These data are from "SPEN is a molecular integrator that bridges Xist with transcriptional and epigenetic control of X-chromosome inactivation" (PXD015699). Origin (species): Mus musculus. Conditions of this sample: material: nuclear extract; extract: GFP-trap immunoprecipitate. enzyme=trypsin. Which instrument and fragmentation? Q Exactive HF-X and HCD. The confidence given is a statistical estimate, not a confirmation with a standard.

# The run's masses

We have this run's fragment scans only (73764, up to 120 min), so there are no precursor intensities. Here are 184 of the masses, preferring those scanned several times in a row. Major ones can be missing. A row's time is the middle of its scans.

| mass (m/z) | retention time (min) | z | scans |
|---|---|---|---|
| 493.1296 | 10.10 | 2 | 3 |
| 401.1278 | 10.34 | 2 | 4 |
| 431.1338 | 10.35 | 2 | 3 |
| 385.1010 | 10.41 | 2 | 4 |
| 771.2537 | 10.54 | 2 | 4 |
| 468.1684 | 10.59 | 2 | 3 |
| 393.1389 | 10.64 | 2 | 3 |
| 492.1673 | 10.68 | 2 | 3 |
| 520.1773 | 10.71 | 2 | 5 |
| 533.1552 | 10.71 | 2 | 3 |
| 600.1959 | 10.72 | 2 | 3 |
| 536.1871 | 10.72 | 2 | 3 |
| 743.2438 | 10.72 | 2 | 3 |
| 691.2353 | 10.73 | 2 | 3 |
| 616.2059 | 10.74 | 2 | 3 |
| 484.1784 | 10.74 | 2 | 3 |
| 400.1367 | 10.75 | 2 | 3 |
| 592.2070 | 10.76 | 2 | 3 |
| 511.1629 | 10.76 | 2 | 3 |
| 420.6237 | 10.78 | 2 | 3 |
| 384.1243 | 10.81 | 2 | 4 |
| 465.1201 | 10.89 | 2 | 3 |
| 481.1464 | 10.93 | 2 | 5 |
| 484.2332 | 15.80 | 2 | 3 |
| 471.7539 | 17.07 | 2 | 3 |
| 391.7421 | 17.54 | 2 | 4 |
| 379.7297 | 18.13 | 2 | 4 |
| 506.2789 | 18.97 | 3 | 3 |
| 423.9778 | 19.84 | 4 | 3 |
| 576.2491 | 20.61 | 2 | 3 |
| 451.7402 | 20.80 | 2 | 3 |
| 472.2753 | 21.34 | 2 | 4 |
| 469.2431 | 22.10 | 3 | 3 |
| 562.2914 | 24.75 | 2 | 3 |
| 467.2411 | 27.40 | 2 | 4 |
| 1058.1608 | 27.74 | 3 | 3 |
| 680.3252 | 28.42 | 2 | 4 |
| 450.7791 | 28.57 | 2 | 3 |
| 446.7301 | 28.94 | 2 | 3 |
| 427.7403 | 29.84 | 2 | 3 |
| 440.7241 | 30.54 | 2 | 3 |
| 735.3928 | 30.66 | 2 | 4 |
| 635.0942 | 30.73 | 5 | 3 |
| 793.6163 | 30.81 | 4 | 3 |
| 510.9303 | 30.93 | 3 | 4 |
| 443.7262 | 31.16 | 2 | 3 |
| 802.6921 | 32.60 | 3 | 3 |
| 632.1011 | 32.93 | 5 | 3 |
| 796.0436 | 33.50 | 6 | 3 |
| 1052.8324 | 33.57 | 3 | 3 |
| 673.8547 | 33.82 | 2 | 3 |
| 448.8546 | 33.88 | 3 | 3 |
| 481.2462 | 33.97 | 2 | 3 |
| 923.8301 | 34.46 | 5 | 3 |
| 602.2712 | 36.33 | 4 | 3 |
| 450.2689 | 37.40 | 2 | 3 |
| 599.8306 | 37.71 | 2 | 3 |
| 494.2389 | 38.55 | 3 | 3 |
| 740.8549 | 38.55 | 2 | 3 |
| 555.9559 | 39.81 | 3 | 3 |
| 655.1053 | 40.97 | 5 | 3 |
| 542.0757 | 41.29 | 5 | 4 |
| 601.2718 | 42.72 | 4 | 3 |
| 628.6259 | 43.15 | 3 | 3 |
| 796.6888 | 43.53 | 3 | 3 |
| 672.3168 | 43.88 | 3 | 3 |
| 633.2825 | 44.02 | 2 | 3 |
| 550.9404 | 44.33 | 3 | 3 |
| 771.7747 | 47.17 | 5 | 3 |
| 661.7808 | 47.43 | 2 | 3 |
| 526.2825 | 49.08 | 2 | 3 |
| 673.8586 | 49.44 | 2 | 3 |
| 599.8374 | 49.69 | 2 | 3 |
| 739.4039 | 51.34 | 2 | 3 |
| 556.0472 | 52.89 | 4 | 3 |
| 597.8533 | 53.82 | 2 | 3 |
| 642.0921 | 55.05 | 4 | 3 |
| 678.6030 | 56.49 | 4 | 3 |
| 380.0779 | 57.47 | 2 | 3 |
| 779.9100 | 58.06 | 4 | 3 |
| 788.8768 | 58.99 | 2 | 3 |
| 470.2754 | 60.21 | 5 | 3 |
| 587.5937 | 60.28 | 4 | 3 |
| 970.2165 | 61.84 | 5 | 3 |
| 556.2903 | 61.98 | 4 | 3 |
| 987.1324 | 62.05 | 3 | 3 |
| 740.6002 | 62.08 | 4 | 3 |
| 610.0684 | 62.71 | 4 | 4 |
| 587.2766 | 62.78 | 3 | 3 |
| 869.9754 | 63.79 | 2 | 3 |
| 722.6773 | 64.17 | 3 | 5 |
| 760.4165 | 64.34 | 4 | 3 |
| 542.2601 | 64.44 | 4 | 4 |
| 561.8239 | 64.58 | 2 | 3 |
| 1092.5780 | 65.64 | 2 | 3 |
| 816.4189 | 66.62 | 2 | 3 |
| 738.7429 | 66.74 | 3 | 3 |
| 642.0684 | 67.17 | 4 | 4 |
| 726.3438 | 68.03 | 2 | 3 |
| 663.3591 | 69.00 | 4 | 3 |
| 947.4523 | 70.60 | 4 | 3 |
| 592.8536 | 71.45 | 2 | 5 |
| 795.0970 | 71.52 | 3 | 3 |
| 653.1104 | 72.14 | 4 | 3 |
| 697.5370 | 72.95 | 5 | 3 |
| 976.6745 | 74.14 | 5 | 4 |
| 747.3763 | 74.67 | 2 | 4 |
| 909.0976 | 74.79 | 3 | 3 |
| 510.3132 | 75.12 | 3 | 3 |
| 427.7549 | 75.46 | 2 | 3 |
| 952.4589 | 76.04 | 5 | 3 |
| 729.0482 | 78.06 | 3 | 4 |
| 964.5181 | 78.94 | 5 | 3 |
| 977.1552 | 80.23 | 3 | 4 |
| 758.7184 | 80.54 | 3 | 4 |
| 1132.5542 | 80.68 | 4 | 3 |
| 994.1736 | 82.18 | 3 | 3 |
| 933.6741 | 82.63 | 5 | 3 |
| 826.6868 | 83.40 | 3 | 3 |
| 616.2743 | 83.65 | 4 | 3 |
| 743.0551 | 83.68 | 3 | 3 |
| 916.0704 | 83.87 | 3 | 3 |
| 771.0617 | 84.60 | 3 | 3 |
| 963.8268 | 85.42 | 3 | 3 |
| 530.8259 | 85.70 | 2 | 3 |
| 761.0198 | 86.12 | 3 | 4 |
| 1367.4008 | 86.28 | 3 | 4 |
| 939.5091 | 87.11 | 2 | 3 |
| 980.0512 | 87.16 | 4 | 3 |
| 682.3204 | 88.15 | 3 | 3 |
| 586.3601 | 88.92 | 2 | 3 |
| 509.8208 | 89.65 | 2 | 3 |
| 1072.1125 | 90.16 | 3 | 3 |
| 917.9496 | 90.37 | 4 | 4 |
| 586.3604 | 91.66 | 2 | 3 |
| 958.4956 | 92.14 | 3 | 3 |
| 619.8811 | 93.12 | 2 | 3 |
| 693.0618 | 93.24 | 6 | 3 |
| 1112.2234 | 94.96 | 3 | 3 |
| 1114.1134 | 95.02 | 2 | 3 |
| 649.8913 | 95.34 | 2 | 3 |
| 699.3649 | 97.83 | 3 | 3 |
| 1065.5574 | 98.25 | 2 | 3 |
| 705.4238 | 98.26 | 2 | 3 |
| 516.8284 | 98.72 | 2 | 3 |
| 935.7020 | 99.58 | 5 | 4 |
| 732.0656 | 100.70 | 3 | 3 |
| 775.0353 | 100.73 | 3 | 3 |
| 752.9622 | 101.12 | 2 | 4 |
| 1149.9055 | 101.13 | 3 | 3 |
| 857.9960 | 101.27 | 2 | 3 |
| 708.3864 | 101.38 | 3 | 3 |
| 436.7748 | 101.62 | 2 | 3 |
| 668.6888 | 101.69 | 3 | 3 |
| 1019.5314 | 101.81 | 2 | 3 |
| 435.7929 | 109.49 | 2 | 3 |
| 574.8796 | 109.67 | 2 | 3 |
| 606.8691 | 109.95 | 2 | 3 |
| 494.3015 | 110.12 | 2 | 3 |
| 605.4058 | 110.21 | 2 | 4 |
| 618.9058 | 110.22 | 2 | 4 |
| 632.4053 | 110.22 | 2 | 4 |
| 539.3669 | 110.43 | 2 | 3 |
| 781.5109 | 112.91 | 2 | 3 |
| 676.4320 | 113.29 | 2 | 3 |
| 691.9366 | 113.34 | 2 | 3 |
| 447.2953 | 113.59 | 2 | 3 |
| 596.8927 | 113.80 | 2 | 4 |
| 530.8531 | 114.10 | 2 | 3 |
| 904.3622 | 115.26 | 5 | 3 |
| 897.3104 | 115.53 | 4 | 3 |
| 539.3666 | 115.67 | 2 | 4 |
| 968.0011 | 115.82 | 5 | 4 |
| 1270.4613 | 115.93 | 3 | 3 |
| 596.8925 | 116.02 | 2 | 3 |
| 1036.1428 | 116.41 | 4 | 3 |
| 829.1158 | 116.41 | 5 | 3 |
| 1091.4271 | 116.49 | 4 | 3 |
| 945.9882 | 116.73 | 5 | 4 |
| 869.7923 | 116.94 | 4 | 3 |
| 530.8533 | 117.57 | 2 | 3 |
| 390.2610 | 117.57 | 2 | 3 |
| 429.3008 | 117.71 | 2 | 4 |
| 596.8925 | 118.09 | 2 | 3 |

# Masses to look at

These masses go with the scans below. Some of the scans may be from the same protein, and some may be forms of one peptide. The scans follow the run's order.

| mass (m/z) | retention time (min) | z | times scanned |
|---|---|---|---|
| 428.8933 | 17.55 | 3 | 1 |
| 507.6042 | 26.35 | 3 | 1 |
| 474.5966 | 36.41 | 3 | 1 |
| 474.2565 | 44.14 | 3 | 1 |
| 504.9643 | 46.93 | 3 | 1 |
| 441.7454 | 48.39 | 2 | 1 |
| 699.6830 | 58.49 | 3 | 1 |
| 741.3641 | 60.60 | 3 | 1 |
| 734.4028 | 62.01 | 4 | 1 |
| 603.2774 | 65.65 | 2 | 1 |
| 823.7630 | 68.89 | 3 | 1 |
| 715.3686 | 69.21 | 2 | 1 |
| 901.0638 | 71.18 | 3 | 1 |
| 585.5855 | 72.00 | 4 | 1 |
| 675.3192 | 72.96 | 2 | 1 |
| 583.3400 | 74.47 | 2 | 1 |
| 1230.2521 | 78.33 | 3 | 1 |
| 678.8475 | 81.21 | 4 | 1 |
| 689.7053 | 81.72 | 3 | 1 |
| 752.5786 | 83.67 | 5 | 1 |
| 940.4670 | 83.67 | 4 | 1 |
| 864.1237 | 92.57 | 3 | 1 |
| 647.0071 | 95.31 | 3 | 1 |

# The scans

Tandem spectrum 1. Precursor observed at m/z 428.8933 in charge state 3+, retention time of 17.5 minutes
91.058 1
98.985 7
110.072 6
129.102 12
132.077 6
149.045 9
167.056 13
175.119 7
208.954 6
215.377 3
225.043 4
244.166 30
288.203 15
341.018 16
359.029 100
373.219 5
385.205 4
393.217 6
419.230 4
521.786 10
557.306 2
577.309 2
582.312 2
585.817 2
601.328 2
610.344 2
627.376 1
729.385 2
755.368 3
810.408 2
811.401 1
Match: NQKEPERDLR (highly likely)
Peak labels: y1 175.12, y2 288.20, y6++ 393.22, y8++ 521.79, y9++ 585.82

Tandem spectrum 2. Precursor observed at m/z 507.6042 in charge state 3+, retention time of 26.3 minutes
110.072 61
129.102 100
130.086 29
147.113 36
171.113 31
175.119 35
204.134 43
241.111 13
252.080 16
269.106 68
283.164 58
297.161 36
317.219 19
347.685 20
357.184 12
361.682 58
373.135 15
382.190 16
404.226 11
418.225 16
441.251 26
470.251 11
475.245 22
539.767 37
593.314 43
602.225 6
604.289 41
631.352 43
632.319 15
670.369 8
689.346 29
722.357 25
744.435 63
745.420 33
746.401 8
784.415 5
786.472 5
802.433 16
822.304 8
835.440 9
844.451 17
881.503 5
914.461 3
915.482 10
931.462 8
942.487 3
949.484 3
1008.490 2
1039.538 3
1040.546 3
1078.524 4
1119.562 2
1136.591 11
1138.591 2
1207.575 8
Match: AGQKPPGTNSIWHK (highly likely)
Peak labels: H immonium 110.07, y1-H2O 129.10, y1-NH3 130.09, y1 147.11, y3 470.25, y5 670.37, y6 784.42, y8 942.49, y9 1039.54, y9 13C 1040.55, y10-NH3 1119.56, y10 1136.59

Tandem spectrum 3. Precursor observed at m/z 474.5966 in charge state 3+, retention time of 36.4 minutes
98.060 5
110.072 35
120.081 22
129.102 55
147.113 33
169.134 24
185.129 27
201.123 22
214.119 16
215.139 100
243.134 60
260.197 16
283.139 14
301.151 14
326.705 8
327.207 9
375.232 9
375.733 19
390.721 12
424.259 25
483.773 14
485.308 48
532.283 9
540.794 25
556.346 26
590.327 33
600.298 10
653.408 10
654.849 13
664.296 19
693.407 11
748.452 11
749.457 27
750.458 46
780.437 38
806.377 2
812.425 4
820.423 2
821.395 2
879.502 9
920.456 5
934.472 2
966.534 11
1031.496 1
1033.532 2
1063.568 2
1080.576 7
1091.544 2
Match: LEVNSVSHAPQLK (almost certain)
Peak labels: H immonium 110.07, y1-H2O 129.10, y1 147.11, VN internal 214.12, a2 215.14, b2 243.13, y2 260.20, VNS-H2O internal 283.14, VNS internal 301.15, y7++ 390.72, y9++ 483.77, y4 485.31, y10-NH3++ 532.28, y10++ 540.79, y5 556.35, y11++ 590.33, y12++ 654.85, y6 693.41, y7 780.44, y8 879.50, b9-NH3 920.46, y9 966.53, y10 1080.58

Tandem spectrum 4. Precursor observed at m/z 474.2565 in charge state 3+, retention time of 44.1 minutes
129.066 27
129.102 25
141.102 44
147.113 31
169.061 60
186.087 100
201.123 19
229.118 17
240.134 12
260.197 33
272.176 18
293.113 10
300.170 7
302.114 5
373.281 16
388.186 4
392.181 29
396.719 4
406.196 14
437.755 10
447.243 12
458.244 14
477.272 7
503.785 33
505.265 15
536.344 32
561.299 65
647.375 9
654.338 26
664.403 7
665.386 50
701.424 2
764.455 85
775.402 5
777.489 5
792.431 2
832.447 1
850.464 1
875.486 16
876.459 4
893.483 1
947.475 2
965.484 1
Match: LWDLTTGTTTRR (highly likely)
Peak labels: a2 272.18, b2 300.17, y7++ 396.72, y8++ 447.24, y9++ 503.79, y10++ 561.30, y11++ 654.34, y7-NH3 775.40, y7 792.43, y8-NH3 876.46, y8 893.48

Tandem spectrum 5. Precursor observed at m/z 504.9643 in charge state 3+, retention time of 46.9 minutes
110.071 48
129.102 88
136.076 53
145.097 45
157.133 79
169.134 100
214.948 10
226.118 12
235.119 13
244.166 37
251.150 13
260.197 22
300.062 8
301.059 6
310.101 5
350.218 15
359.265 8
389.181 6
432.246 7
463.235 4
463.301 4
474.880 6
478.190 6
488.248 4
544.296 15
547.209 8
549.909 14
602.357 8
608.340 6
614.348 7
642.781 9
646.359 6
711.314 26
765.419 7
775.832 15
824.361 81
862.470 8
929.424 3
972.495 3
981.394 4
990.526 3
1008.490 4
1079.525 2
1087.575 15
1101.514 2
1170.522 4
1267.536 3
Match: AIIKPQYVDQIPK (highly likely)
Peak labels: y1-H2O 129.10, Y immonium 136.08, a2 157.13, y2 244.17, PQY internal 389.18, PQYV internal 488.25, y9++ 544.30, y10++ 608.34, y7 862.47, y8 990.53, y9 1087.58

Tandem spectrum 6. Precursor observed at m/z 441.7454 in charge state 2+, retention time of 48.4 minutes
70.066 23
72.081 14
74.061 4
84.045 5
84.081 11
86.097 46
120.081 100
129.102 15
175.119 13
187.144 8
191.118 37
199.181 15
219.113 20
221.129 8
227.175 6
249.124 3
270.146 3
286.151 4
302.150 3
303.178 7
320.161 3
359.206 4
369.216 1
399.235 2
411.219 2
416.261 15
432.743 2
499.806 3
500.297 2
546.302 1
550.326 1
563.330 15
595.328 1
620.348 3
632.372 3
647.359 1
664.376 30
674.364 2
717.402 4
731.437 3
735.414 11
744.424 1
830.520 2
Match: FATFLQR (almost certain)
Peak labels: T immonium 74.06, Q-NH3 immonium 84.05, L/I immonium 86.10, F immonium 120.08, y1 175.12, a2 191.12, b2 219.11, TF-CO internal 221.13, TF internal 249.12, y2-NH3 286.15, b3-H2O 302.15, y2 303.18, b3 320.16, y6-H2O++ 359.21, y3-NH3 399.24, y3 416.26, p-H2O++ 432.74, y4-NH3 546.30, y4 563.33, y5 664.38, y6-H2O 717.40, y6 735.41

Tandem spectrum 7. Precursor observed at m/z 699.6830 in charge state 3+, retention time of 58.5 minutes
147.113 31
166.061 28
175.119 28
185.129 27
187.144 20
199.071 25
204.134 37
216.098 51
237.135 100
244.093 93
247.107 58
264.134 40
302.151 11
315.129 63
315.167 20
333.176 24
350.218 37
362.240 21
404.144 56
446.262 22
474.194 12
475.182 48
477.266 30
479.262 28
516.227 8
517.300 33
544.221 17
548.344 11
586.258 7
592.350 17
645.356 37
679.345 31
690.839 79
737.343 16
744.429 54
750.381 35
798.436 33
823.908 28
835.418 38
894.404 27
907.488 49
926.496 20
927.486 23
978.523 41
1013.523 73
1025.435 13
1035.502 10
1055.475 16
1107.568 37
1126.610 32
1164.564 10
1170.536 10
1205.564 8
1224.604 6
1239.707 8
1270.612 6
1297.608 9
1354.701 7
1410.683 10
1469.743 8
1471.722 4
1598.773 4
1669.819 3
Match: NEALAEDDLLSQYSSVSKK (almost certain)
Peak labels: y1 147.11, a2 216.10, b2 244.09, b3 315.13, y3 362.24, y5 548.34, y7 798.44, y15++ 835.42, y8 926.50, y17++ 927.49, y9 1013.52, y10 1126.61, y11 1239.71, y12 1354.70, y13 1469.74, y14 1598.77, y15 1669.82
Looks chimeric with: QYEAYVQALEGK (2+), giving y2 204.13, y3 333.18, y4 446.26, y5 517.30, y6 645.36, y7 744.43, y8 907.49, y9 978.52, y10 1107.57

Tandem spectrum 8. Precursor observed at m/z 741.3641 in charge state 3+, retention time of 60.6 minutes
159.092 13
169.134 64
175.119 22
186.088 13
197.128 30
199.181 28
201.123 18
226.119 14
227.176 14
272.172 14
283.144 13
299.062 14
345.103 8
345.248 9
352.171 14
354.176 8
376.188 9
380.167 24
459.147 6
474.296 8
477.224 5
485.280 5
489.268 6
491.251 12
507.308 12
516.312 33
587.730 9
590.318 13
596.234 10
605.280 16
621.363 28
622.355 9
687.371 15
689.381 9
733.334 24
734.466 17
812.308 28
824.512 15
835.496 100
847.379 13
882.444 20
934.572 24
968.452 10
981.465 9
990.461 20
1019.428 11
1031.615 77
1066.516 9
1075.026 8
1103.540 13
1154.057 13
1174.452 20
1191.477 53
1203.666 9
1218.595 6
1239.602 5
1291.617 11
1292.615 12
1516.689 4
Match: ANGHPQQNGDGDPVTLFEVVK (almost certain)
Peak labels: PV-CO internal 169.13, b2 186.09, PV internal 197.13, VT internal 201.12, PQ internal 226.12, GDGD internal 345.10, y3 345.25, a4 352.17, PQQ internal 354.18, FEV internal 376.19, b4 380.17, y4 474.30, b5 477.22, LFEV internal 489.27, TLFE internal 491.25, y9-H2O++ 507.31, y9++ 516.31, b12-NH3++ 587.73, b12++ 596.23, b6 605.28, y5 621.36, PVTLFE internal 687.37, b7 733.33, y7 835.50, b8 847.38, y8 934.57, b10 1019.43, y9 1031.62, b12-NH3 1174.45, b12 1191.48, y11 1203.67

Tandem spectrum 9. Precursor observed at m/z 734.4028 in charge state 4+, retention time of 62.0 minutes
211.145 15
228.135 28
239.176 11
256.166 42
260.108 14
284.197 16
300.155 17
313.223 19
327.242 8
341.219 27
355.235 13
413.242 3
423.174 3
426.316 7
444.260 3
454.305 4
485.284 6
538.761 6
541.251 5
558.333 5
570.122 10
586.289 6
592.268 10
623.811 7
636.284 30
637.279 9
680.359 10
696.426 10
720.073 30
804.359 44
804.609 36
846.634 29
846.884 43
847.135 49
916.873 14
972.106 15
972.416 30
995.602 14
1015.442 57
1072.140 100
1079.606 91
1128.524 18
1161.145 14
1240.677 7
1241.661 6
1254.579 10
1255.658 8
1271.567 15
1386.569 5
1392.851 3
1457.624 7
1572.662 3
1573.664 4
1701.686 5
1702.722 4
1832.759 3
Match: AALVAGMYPNLVHVDRENVILTGPKEK (about even)
Peak labels: b3 256.17, a4 327.24, b4 355.24, y19+++ 720.07, y19++ 1079.61, y20++ 1161.15

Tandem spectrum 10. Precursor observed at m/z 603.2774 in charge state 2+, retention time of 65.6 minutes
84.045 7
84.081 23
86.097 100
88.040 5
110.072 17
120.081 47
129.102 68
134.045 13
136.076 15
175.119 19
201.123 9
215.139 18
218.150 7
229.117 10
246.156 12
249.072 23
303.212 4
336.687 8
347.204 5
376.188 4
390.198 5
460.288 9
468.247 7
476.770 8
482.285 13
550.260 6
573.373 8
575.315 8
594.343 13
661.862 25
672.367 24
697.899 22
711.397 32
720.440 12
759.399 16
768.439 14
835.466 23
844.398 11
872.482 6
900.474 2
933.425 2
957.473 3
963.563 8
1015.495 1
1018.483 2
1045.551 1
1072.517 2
Match: KSGNYFFLDD (highly likely)
Peak labels: K-NH3 immonium 84.08, L/I immonium 86.10, D immonium 88.04, F immonium 120.08, y1 134.05, Y immonium 136.08, y2 249.07, FLD internal 376.19, b5 550.26, b7 844.40, b8 957.47, b9 1072.52

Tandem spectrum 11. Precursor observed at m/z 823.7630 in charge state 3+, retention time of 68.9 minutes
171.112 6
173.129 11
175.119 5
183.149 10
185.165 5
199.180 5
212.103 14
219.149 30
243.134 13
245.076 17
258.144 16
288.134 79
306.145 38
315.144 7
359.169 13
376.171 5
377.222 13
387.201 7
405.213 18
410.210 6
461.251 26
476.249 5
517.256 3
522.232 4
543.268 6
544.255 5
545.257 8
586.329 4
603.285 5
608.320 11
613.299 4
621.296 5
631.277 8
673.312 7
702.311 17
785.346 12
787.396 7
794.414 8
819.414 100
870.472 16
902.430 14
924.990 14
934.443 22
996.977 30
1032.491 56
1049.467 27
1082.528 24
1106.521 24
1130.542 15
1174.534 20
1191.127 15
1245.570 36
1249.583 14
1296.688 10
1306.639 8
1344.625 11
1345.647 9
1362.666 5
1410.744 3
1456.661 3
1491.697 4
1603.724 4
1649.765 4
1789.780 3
Match: DPAHTVPELIELLQKGDGNAHSK (less likely)
Peak labels: b5 522.23, b6-H2O 603.29, y6 613.30, b6 621.30, y8 785.35, y17++ 924.99, b13-H2O 1410.74

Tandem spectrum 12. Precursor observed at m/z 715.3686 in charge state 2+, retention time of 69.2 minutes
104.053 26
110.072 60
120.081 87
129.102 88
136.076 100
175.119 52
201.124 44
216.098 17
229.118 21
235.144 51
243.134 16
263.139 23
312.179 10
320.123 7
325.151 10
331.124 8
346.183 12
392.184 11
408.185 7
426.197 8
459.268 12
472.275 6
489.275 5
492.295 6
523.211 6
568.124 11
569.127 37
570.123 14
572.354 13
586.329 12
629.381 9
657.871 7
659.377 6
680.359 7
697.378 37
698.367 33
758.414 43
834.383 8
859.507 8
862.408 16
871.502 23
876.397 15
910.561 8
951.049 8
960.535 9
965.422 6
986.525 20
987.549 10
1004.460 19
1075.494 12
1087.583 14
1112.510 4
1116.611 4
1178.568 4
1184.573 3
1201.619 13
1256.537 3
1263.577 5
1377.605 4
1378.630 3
Match: EVNTDLGELLNGR (almost certain)
Peak labels: y1 175.12, a2 201.12, b2 229.12, b3-H2O 325.15, NTD internal 331.12, y3 346.18, b4-H2O 426.20, y4 459.27, y5 572.35, y7 758.41, y8 871.50, y9 986.53, y10 1087.58, y11 1201.62

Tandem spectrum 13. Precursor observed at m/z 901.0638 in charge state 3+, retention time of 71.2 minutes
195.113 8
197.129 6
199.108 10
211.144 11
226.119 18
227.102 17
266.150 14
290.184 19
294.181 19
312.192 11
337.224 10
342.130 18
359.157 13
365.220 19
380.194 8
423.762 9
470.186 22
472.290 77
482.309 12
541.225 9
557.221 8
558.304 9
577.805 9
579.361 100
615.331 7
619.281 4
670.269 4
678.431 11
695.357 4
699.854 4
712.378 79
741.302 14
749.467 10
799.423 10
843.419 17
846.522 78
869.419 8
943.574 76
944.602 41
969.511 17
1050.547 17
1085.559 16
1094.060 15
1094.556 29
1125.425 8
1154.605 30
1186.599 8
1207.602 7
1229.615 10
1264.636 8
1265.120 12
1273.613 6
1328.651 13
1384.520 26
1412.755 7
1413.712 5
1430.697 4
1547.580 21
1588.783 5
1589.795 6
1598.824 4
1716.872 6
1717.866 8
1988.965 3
Match: KMTEEFDEDSGDYPLTMPGPQWK (highly likely)
Peak labels: y4 558.30, y10++ 577.81, y5 615.33, b5 619.28, y6-NH3 695.36, y6 712.38, y7 843.42, y10 1154.61, b12 1384.52, b13 1547.58
Looks chimeric with: AKPQAEDEAPPRPPLPELYSPEDQPPAVPPLPR (4+), giving y4 482.31, y5 579.36, y6 678.43, y7 749.47, y8 846.52, y9 943.57, y13 1412.76

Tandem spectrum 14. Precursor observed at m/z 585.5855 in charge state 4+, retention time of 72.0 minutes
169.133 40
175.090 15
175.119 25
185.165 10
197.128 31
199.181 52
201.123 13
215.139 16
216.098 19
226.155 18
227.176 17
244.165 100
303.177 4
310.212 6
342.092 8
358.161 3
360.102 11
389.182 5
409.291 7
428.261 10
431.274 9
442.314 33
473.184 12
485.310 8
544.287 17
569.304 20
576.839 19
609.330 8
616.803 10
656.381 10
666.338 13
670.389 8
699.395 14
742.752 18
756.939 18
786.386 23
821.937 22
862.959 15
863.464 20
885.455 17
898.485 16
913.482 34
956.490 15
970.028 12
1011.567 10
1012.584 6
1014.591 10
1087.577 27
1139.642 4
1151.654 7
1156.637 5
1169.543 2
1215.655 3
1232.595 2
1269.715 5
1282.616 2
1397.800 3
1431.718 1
Against scan 5, this peptide measures about 826.44 Da heavier. The peaks in common include that scan's y2, y9 and y9++.
Match: ILEDDLKAIIKPQYVDQIPK (almost certain)
Peak labels: a2 199.18, y2-H2O 226.16, b2 227.18, y2 244.17, EDD-H2O internal 342.09, LED internal 358.16, EDD internal 360.10, PQY internal 389.18, LEDD internal 473.18, y4 485.31, y9++ 544.29, y11-NH3++ 656.38, y6 699.40, y19+++ 742.75, y13++ 756.94, b8 898.49, b9 1011.57, y9 1087.58, y10 1215.66

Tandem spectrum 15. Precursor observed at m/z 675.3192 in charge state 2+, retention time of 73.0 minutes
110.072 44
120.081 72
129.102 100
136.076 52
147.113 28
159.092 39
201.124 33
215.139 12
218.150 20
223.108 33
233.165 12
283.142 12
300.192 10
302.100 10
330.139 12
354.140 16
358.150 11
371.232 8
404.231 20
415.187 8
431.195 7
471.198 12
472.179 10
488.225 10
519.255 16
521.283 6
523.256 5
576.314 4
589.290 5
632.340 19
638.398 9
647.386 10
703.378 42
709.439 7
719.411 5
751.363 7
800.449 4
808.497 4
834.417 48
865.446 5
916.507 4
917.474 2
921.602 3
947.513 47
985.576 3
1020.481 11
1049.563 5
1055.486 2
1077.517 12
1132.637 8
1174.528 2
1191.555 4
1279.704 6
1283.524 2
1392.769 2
Match: ASNGWMALDWAK (almost certain)
Peak labels: y1-H2O 129.10, y1 147.11, W immonium 159.09, y2-NH3 201.12, y2 218.15, b4 330.14, NGW internal 358.15, y3 404.23, MALD internal 431.20, y4 519.26, y5 632.34, y6 703.38, y7 834.42, y8 1020.48, y9 1077.52, y10-NH3 1174.53, y10 1191.56

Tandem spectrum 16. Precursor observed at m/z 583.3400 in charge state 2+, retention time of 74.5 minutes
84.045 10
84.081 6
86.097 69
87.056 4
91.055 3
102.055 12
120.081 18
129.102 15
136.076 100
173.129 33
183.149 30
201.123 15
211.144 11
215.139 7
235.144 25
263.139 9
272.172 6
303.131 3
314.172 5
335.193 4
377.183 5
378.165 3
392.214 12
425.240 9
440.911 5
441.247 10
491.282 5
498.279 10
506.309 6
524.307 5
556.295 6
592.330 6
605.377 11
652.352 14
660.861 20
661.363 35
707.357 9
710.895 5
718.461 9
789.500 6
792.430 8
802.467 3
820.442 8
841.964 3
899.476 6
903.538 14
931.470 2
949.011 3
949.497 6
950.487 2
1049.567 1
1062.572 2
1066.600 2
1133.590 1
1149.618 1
Match: VYNALVAFIR (almost certain)
Peak labels: L/I immonium 86.10, N immonium 87.06, F immonium 120.08, Y immonium 136.08, a2 235.14, b2 263.14, b3 377.18, y4 506.31, y5 605.38, y6 718.46, y7 789.50, y8 903.54, y9-NH3 1049.57, y9 1066.60
Looks chimeric with: SLSSQLALELDTVGTSK (3+), giving b2 201.12, y3 335.19, y4 392.21, y5 491.28, y6 592.33, y7 707.36, y8 820.44, y10 1062.57

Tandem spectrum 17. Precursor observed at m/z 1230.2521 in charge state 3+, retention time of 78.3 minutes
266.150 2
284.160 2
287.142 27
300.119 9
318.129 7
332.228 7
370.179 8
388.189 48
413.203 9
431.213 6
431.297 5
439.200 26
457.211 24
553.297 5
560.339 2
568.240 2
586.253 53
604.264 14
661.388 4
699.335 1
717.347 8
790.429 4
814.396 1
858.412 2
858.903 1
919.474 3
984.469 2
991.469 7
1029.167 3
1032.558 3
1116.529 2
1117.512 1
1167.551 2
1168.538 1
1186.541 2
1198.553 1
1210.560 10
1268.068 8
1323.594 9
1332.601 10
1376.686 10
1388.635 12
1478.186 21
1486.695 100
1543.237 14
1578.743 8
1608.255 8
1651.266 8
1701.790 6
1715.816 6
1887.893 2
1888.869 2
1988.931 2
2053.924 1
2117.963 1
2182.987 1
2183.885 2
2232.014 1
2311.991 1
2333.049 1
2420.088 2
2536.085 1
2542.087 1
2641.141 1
Match: (+42.01)-MITSELPVLQDSTNETTAHSDAGSELEETEVKGK (almost certain)
Peak labels: b2 287.14, TSE-H2O internal 300.12, TSE internal 318.13, y3 332.23, b3-H2O 370.18, b3 388.19, ITSE internal 431.21, y4 431.30, b4-H2O 457.21, PVLQD internal 553.30, y5 560.34, b5-H2O 586.25, b5 604.26, y6 661.39, b6-H2O 699.34, b6 717.35, y7 790.43, b7 814.40, y16++ 858.41, y8 919.47, y9 1032.56, y21++ 1116.53, y23++ 1210.56, y24++ 1268.07, y25-NH3++ 1323.59, y13 1376.69, y26++ 1388.64, y28-NH3++ 1478.19, y28++ 1486.70, y29++ 1543.24, y15 1578.74, y31++ 1651.27, y32++ 1701.79, y16 1715.82, y18 1887.89, y19 1988.93, y20 2117.96, y21 2232.01, y22 2333.05, y23 2420.09

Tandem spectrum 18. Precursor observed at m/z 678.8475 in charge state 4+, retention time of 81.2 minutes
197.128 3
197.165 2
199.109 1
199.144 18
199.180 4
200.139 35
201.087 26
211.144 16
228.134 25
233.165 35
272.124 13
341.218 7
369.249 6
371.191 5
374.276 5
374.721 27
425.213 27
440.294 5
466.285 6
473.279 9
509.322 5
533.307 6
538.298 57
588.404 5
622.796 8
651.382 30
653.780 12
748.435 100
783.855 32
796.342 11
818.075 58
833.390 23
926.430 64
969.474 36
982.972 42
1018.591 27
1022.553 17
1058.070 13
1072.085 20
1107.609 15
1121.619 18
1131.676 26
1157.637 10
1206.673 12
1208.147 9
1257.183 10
Match: FLTEQMMERREDVWLPLISYR (highly likely)
Peak labels: LP internal 211.14, a2 233.17, y6++ 374.72, y3 425.21, y4 538.30, y5 651.38, y6 748.44, b12++ 783.86, y19+++ 818.08, b13++ 833.39, b14++ 926.43, b15++ 982.97

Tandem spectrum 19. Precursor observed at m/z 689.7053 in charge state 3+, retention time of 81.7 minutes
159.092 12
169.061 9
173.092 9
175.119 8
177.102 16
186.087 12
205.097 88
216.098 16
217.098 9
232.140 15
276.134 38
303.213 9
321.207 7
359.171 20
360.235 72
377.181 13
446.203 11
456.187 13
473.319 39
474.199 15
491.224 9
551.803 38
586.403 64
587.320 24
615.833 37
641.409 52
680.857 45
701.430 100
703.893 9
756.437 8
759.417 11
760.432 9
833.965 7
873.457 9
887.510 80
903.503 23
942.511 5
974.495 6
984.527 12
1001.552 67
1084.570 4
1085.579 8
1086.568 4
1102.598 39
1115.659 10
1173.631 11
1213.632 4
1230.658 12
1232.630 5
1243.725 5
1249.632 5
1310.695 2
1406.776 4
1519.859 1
Match: ANNTFLYQLVFDPIQRK (highly likely)
Peak labels: b2-NH3 169.06, b2 186.09, y2 303.21, y5++ 321.21, y5 641.41, y11++ 703.89, y6 756.44, y12++ 760.43, y13++ 833.97, y7 903.50, y9 1115.66, y10 1243.73, y11 1406.78, y12 1519.86

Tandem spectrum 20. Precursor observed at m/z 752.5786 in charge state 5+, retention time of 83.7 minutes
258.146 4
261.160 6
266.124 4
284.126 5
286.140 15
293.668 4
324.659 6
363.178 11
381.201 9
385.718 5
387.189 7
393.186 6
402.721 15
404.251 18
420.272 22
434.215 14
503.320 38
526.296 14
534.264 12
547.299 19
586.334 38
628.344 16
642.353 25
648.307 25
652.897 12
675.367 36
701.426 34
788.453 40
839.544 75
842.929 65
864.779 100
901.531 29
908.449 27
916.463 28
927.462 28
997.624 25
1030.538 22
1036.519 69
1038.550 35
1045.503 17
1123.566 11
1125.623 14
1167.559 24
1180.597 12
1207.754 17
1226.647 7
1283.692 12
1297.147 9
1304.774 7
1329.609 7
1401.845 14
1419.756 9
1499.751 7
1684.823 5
Match: GLDPHQALFGMPGEHLNLFGGASEGTSHLLGDVGLSK (highly likely)
Peak labels: a3 258.15, LF internal 261.16, HQ internal 266.12, PGE internal 284.13, b3 286.14, b6++ 324.66, PHQ internal 363.18, y8-H2O++ 385.72, y4 404.25, PHQA internal 434.22, y5 503.32, PGEHL internal 534.26, PHQAL internal 547.30, y13++ 642.35, b6 648.31, y7 675.37, y8 788.45, y18++ 842.93, y26+++ 864.78, y9 901.53, y27+++ 908.45, y19++ 916.46, y28+++ 927.46, b10 1036.52, y11 1125.62, b11 1167.56, y13 1283.69, y15 1499.75

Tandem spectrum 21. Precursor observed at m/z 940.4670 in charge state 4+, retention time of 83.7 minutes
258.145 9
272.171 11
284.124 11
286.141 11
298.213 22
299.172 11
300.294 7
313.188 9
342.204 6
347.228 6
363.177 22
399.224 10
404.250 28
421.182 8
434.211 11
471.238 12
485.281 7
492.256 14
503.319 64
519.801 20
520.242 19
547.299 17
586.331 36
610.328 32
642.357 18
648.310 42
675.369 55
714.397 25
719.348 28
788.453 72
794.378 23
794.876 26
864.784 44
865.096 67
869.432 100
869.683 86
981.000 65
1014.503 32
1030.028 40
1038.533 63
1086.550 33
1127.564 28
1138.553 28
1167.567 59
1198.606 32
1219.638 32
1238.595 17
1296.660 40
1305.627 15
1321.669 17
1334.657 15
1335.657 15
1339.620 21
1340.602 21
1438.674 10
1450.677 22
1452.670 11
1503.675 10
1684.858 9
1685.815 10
Same neutral mass as scan 20, at another charge and at about the same time. Shared peaks include that scan's b6, b11, y4, y5, y7, y8, y13++ and y26+++.
Match: GLDPHQALFGMPGEHLNLFGGASEGTSHLLGDVGLSK (highly likely)
Peak labels: a3 258.15, PGE internal 284.12, b3 286.14, QAL internal 313.19, y3 347.23, PHQ internal 363.18, LLGD internal 399.22, y4 404.25, PGEH internal 421.18, y5 503.32, y10++ 519.80, PHQAL internal 547.30, y13++ 642.36, b6 648.31, y7 675.37, b7 719.35, y8 788.45, b15++ 794.38, b15++ 13C 794.88, y26+++ 864.78, y21++ 1030.03, b11 1167.57, y24++ 1219.64, b24++ 1238.60, y26++ 1296.66, b14 1450.68, y18 1684.86

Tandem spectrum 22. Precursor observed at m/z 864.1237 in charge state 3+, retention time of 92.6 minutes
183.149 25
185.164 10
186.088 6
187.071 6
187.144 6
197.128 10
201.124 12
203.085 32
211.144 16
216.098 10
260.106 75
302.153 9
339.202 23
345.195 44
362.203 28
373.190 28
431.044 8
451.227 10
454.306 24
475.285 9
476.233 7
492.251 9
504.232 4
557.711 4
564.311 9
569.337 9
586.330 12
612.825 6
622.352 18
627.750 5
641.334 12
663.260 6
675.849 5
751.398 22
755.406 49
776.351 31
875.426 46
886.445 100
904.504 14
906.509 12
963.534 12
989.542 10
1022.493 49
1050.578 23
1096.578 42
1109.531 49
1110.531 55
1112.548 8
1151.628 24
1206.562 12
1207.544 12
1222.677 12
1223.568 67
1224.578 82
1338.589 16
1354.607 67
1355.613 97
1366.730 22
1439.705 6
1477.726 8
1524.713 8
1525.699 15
Match: RGELLGEMPIQGSATSVLEFLSQK (almost certain)
Peak labels: GSA internal 216.10, PIQ internal 339.20, y3 362.20, y4 475.29, b9++ 492.25, b5 569.34, b11++ 612.83, y5 622.35, b12++ 641.33, b13-H2O++ 675.85, y6 751.40, b7 755.41, b8 886.45, y8 963.53, y9 1050.58, b10 1096.58, y10 1151.63, y11 1222.68, y13 1366.73, b14 1439.71, y14-NH3 1477.73

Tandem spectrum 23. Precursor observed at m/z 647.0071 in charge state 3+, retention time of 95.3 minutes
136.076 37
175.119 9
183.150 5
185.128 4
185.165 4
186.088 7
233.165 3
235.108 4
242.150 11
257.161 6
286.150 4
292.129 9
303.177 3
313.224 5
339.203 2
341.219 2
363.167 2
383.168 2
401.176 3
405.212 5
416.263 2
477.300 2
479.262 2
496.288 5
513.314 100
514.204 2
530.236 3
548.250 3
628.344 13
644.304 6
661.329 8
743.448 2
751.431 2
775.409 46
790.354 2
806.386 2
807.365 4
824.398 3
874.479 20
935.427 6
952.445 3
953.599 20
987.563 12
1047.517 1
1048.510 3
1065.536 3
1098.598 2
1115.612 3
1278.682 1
Relative to scan 19, this peptide measures about 128.09 Da lighter. The peaks in common include that scan's b2. Shifted by that mass, divided by the ion's charge: scan 19's y2 to 175.12 (y1 here), y5 to 513.31 (y4 here), y5++ to 257.16 (y4++ here), y6 to 628.34 (y5 here), y7 to 775.41 (y6 here).
Match: ANNTFLYQLVFDPIQR (almost certain)
Peak labels: Y immonium 136.08, y1 175.12, b2 186.09, QL internal 242.15, y4++ 257.16, y2-NH3 286.15, YQ internal 292.13, y2 303.18, PIQ internal 339.20, QLV internal 341.22, NTF internal 363.17, b4-H2O 383.17, b4 401.18, LYQ internal 405.21, y3 416.26, y4-NH3 496.29, y4 513.31, b5-H2O 530.24, b5 548.25, y5 628.34, b6-NH3 644.30, b6 661.33, y6 775.41, b7-H2O 806.39, b7-NH3 807.37, b7 824.40, y7 874.48, b8-NH3 935.43, b8 952.45, y8 987.56, b9-H2O 1047.52, b9-NH3 1048.51, b9 1065.54, y9-NH3 1098.60, y9 1115.61, y10 1278.68

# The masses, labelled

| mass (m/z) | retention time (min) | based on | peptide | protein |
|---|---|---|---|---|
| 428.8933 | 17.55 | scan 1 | NQKEPERDLR | Gpatch1 |
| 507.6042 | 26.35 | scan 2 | AGQKPPGTNSIWHK | Exo1 |
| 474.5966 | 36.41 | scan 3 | LEVNSVSHAPQLK | Exo1 |
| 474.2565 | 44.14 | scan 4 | LWDLTTGTTTRR | Rack1 |
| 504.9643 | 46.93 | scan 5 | AIIKPQYVDQIPK | Abce1 |
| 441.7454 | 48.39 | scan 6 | FATFLQR | Exo1 |
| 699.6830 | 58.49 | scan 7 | NEALAEDDLLSQYSSVSKK | Exo1 |
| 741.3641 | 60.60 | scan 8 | ANGHPQQNGDGDPVTLFEVVK | Stag1 |
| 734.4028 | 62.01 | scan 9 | AALVAGMYPNLVHVDRENVILTGPKEK (uncertain) | Ythdc2, if the peptide is right |
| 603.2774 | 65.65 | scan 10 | KSGNYFFLDD | Abce1 |
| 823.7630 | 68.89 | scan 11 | DPAHTVPELIELLQKGDGNAHSK (only a guess) | Pum3, if the peptide is right |
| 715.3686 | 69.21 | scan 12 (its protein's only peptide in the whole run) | EVNTDLGELLNGR | Ino80d (rests on one peptide) |
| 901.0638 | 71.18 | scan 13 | KMTEEFDEDSGDYPLTMPGPQWK | Stag1 |
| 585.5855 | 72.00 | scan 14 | ILEDDLKAIIKPQYVDQIPK | Abce1 |
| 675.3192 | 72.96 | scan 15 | ASNGWMALDWAK | Ythdc2 |
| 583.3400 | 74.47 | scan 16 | VYNALVAFIR | Tars2 |
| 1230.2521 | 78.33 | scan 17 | (+42.01)-MITSELPVLQDSTNETTAHSDAGSELEETEVKGK | Stag1 |
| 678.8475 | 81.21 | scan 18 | FLTEQMMERREDVWLPLISYR | Stag1 |
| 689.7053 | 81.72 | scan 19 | ANNTFLYQLVFDPIQRK | Exo1 |
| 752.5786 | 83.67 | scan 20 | GLDPHQALFGMPGEHLNLFGGASEGTSHLLGDVGLSK | Gpatch1 |
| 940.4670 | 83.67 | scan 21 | GLDPHQALFGMPGEHLNLFGGASEGTSHLLGDVGLSK | Gpatch1 |
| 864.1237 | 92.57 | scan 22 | RGELLGEMPIQGSATSVLEFLSQK | Gpatch1 |
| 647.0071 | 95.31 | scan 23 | ANNTFLYQLVFDPIQR | Exo1 |

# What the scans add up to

- Scans 1, 20, 21 and 22: 3 peptides of G patch domain-containing protein 1 (Gpatch1, Q9DBM1). These scans cover residues 240-276, 332-341 and 419-442 of its 930 residues.
- Scans 2, 3, 6, 7, 19 and 23: 6 peptides of Exonuclease 1 (Exo1, Q9QZ11). These scans cover residues 278-294, 359-372, 378-390, 421-439 and 481-487 of its 837 residues.
- Scans 5, 10 and 14: 3 peptides of ATP-binding cassette sub-family E member 1 (Abce1, P61222). These scans cover residues 159-178 and 590-599 of its 599 residues.
- Scans 8, 13, 17 and 18: 4 peptides of Cohesin subunit SA-1 (Stag1, Q9D3E6). These scans cover residues 1-34, 72-92, 150-172 and 1029-1049 of its 1258 residues.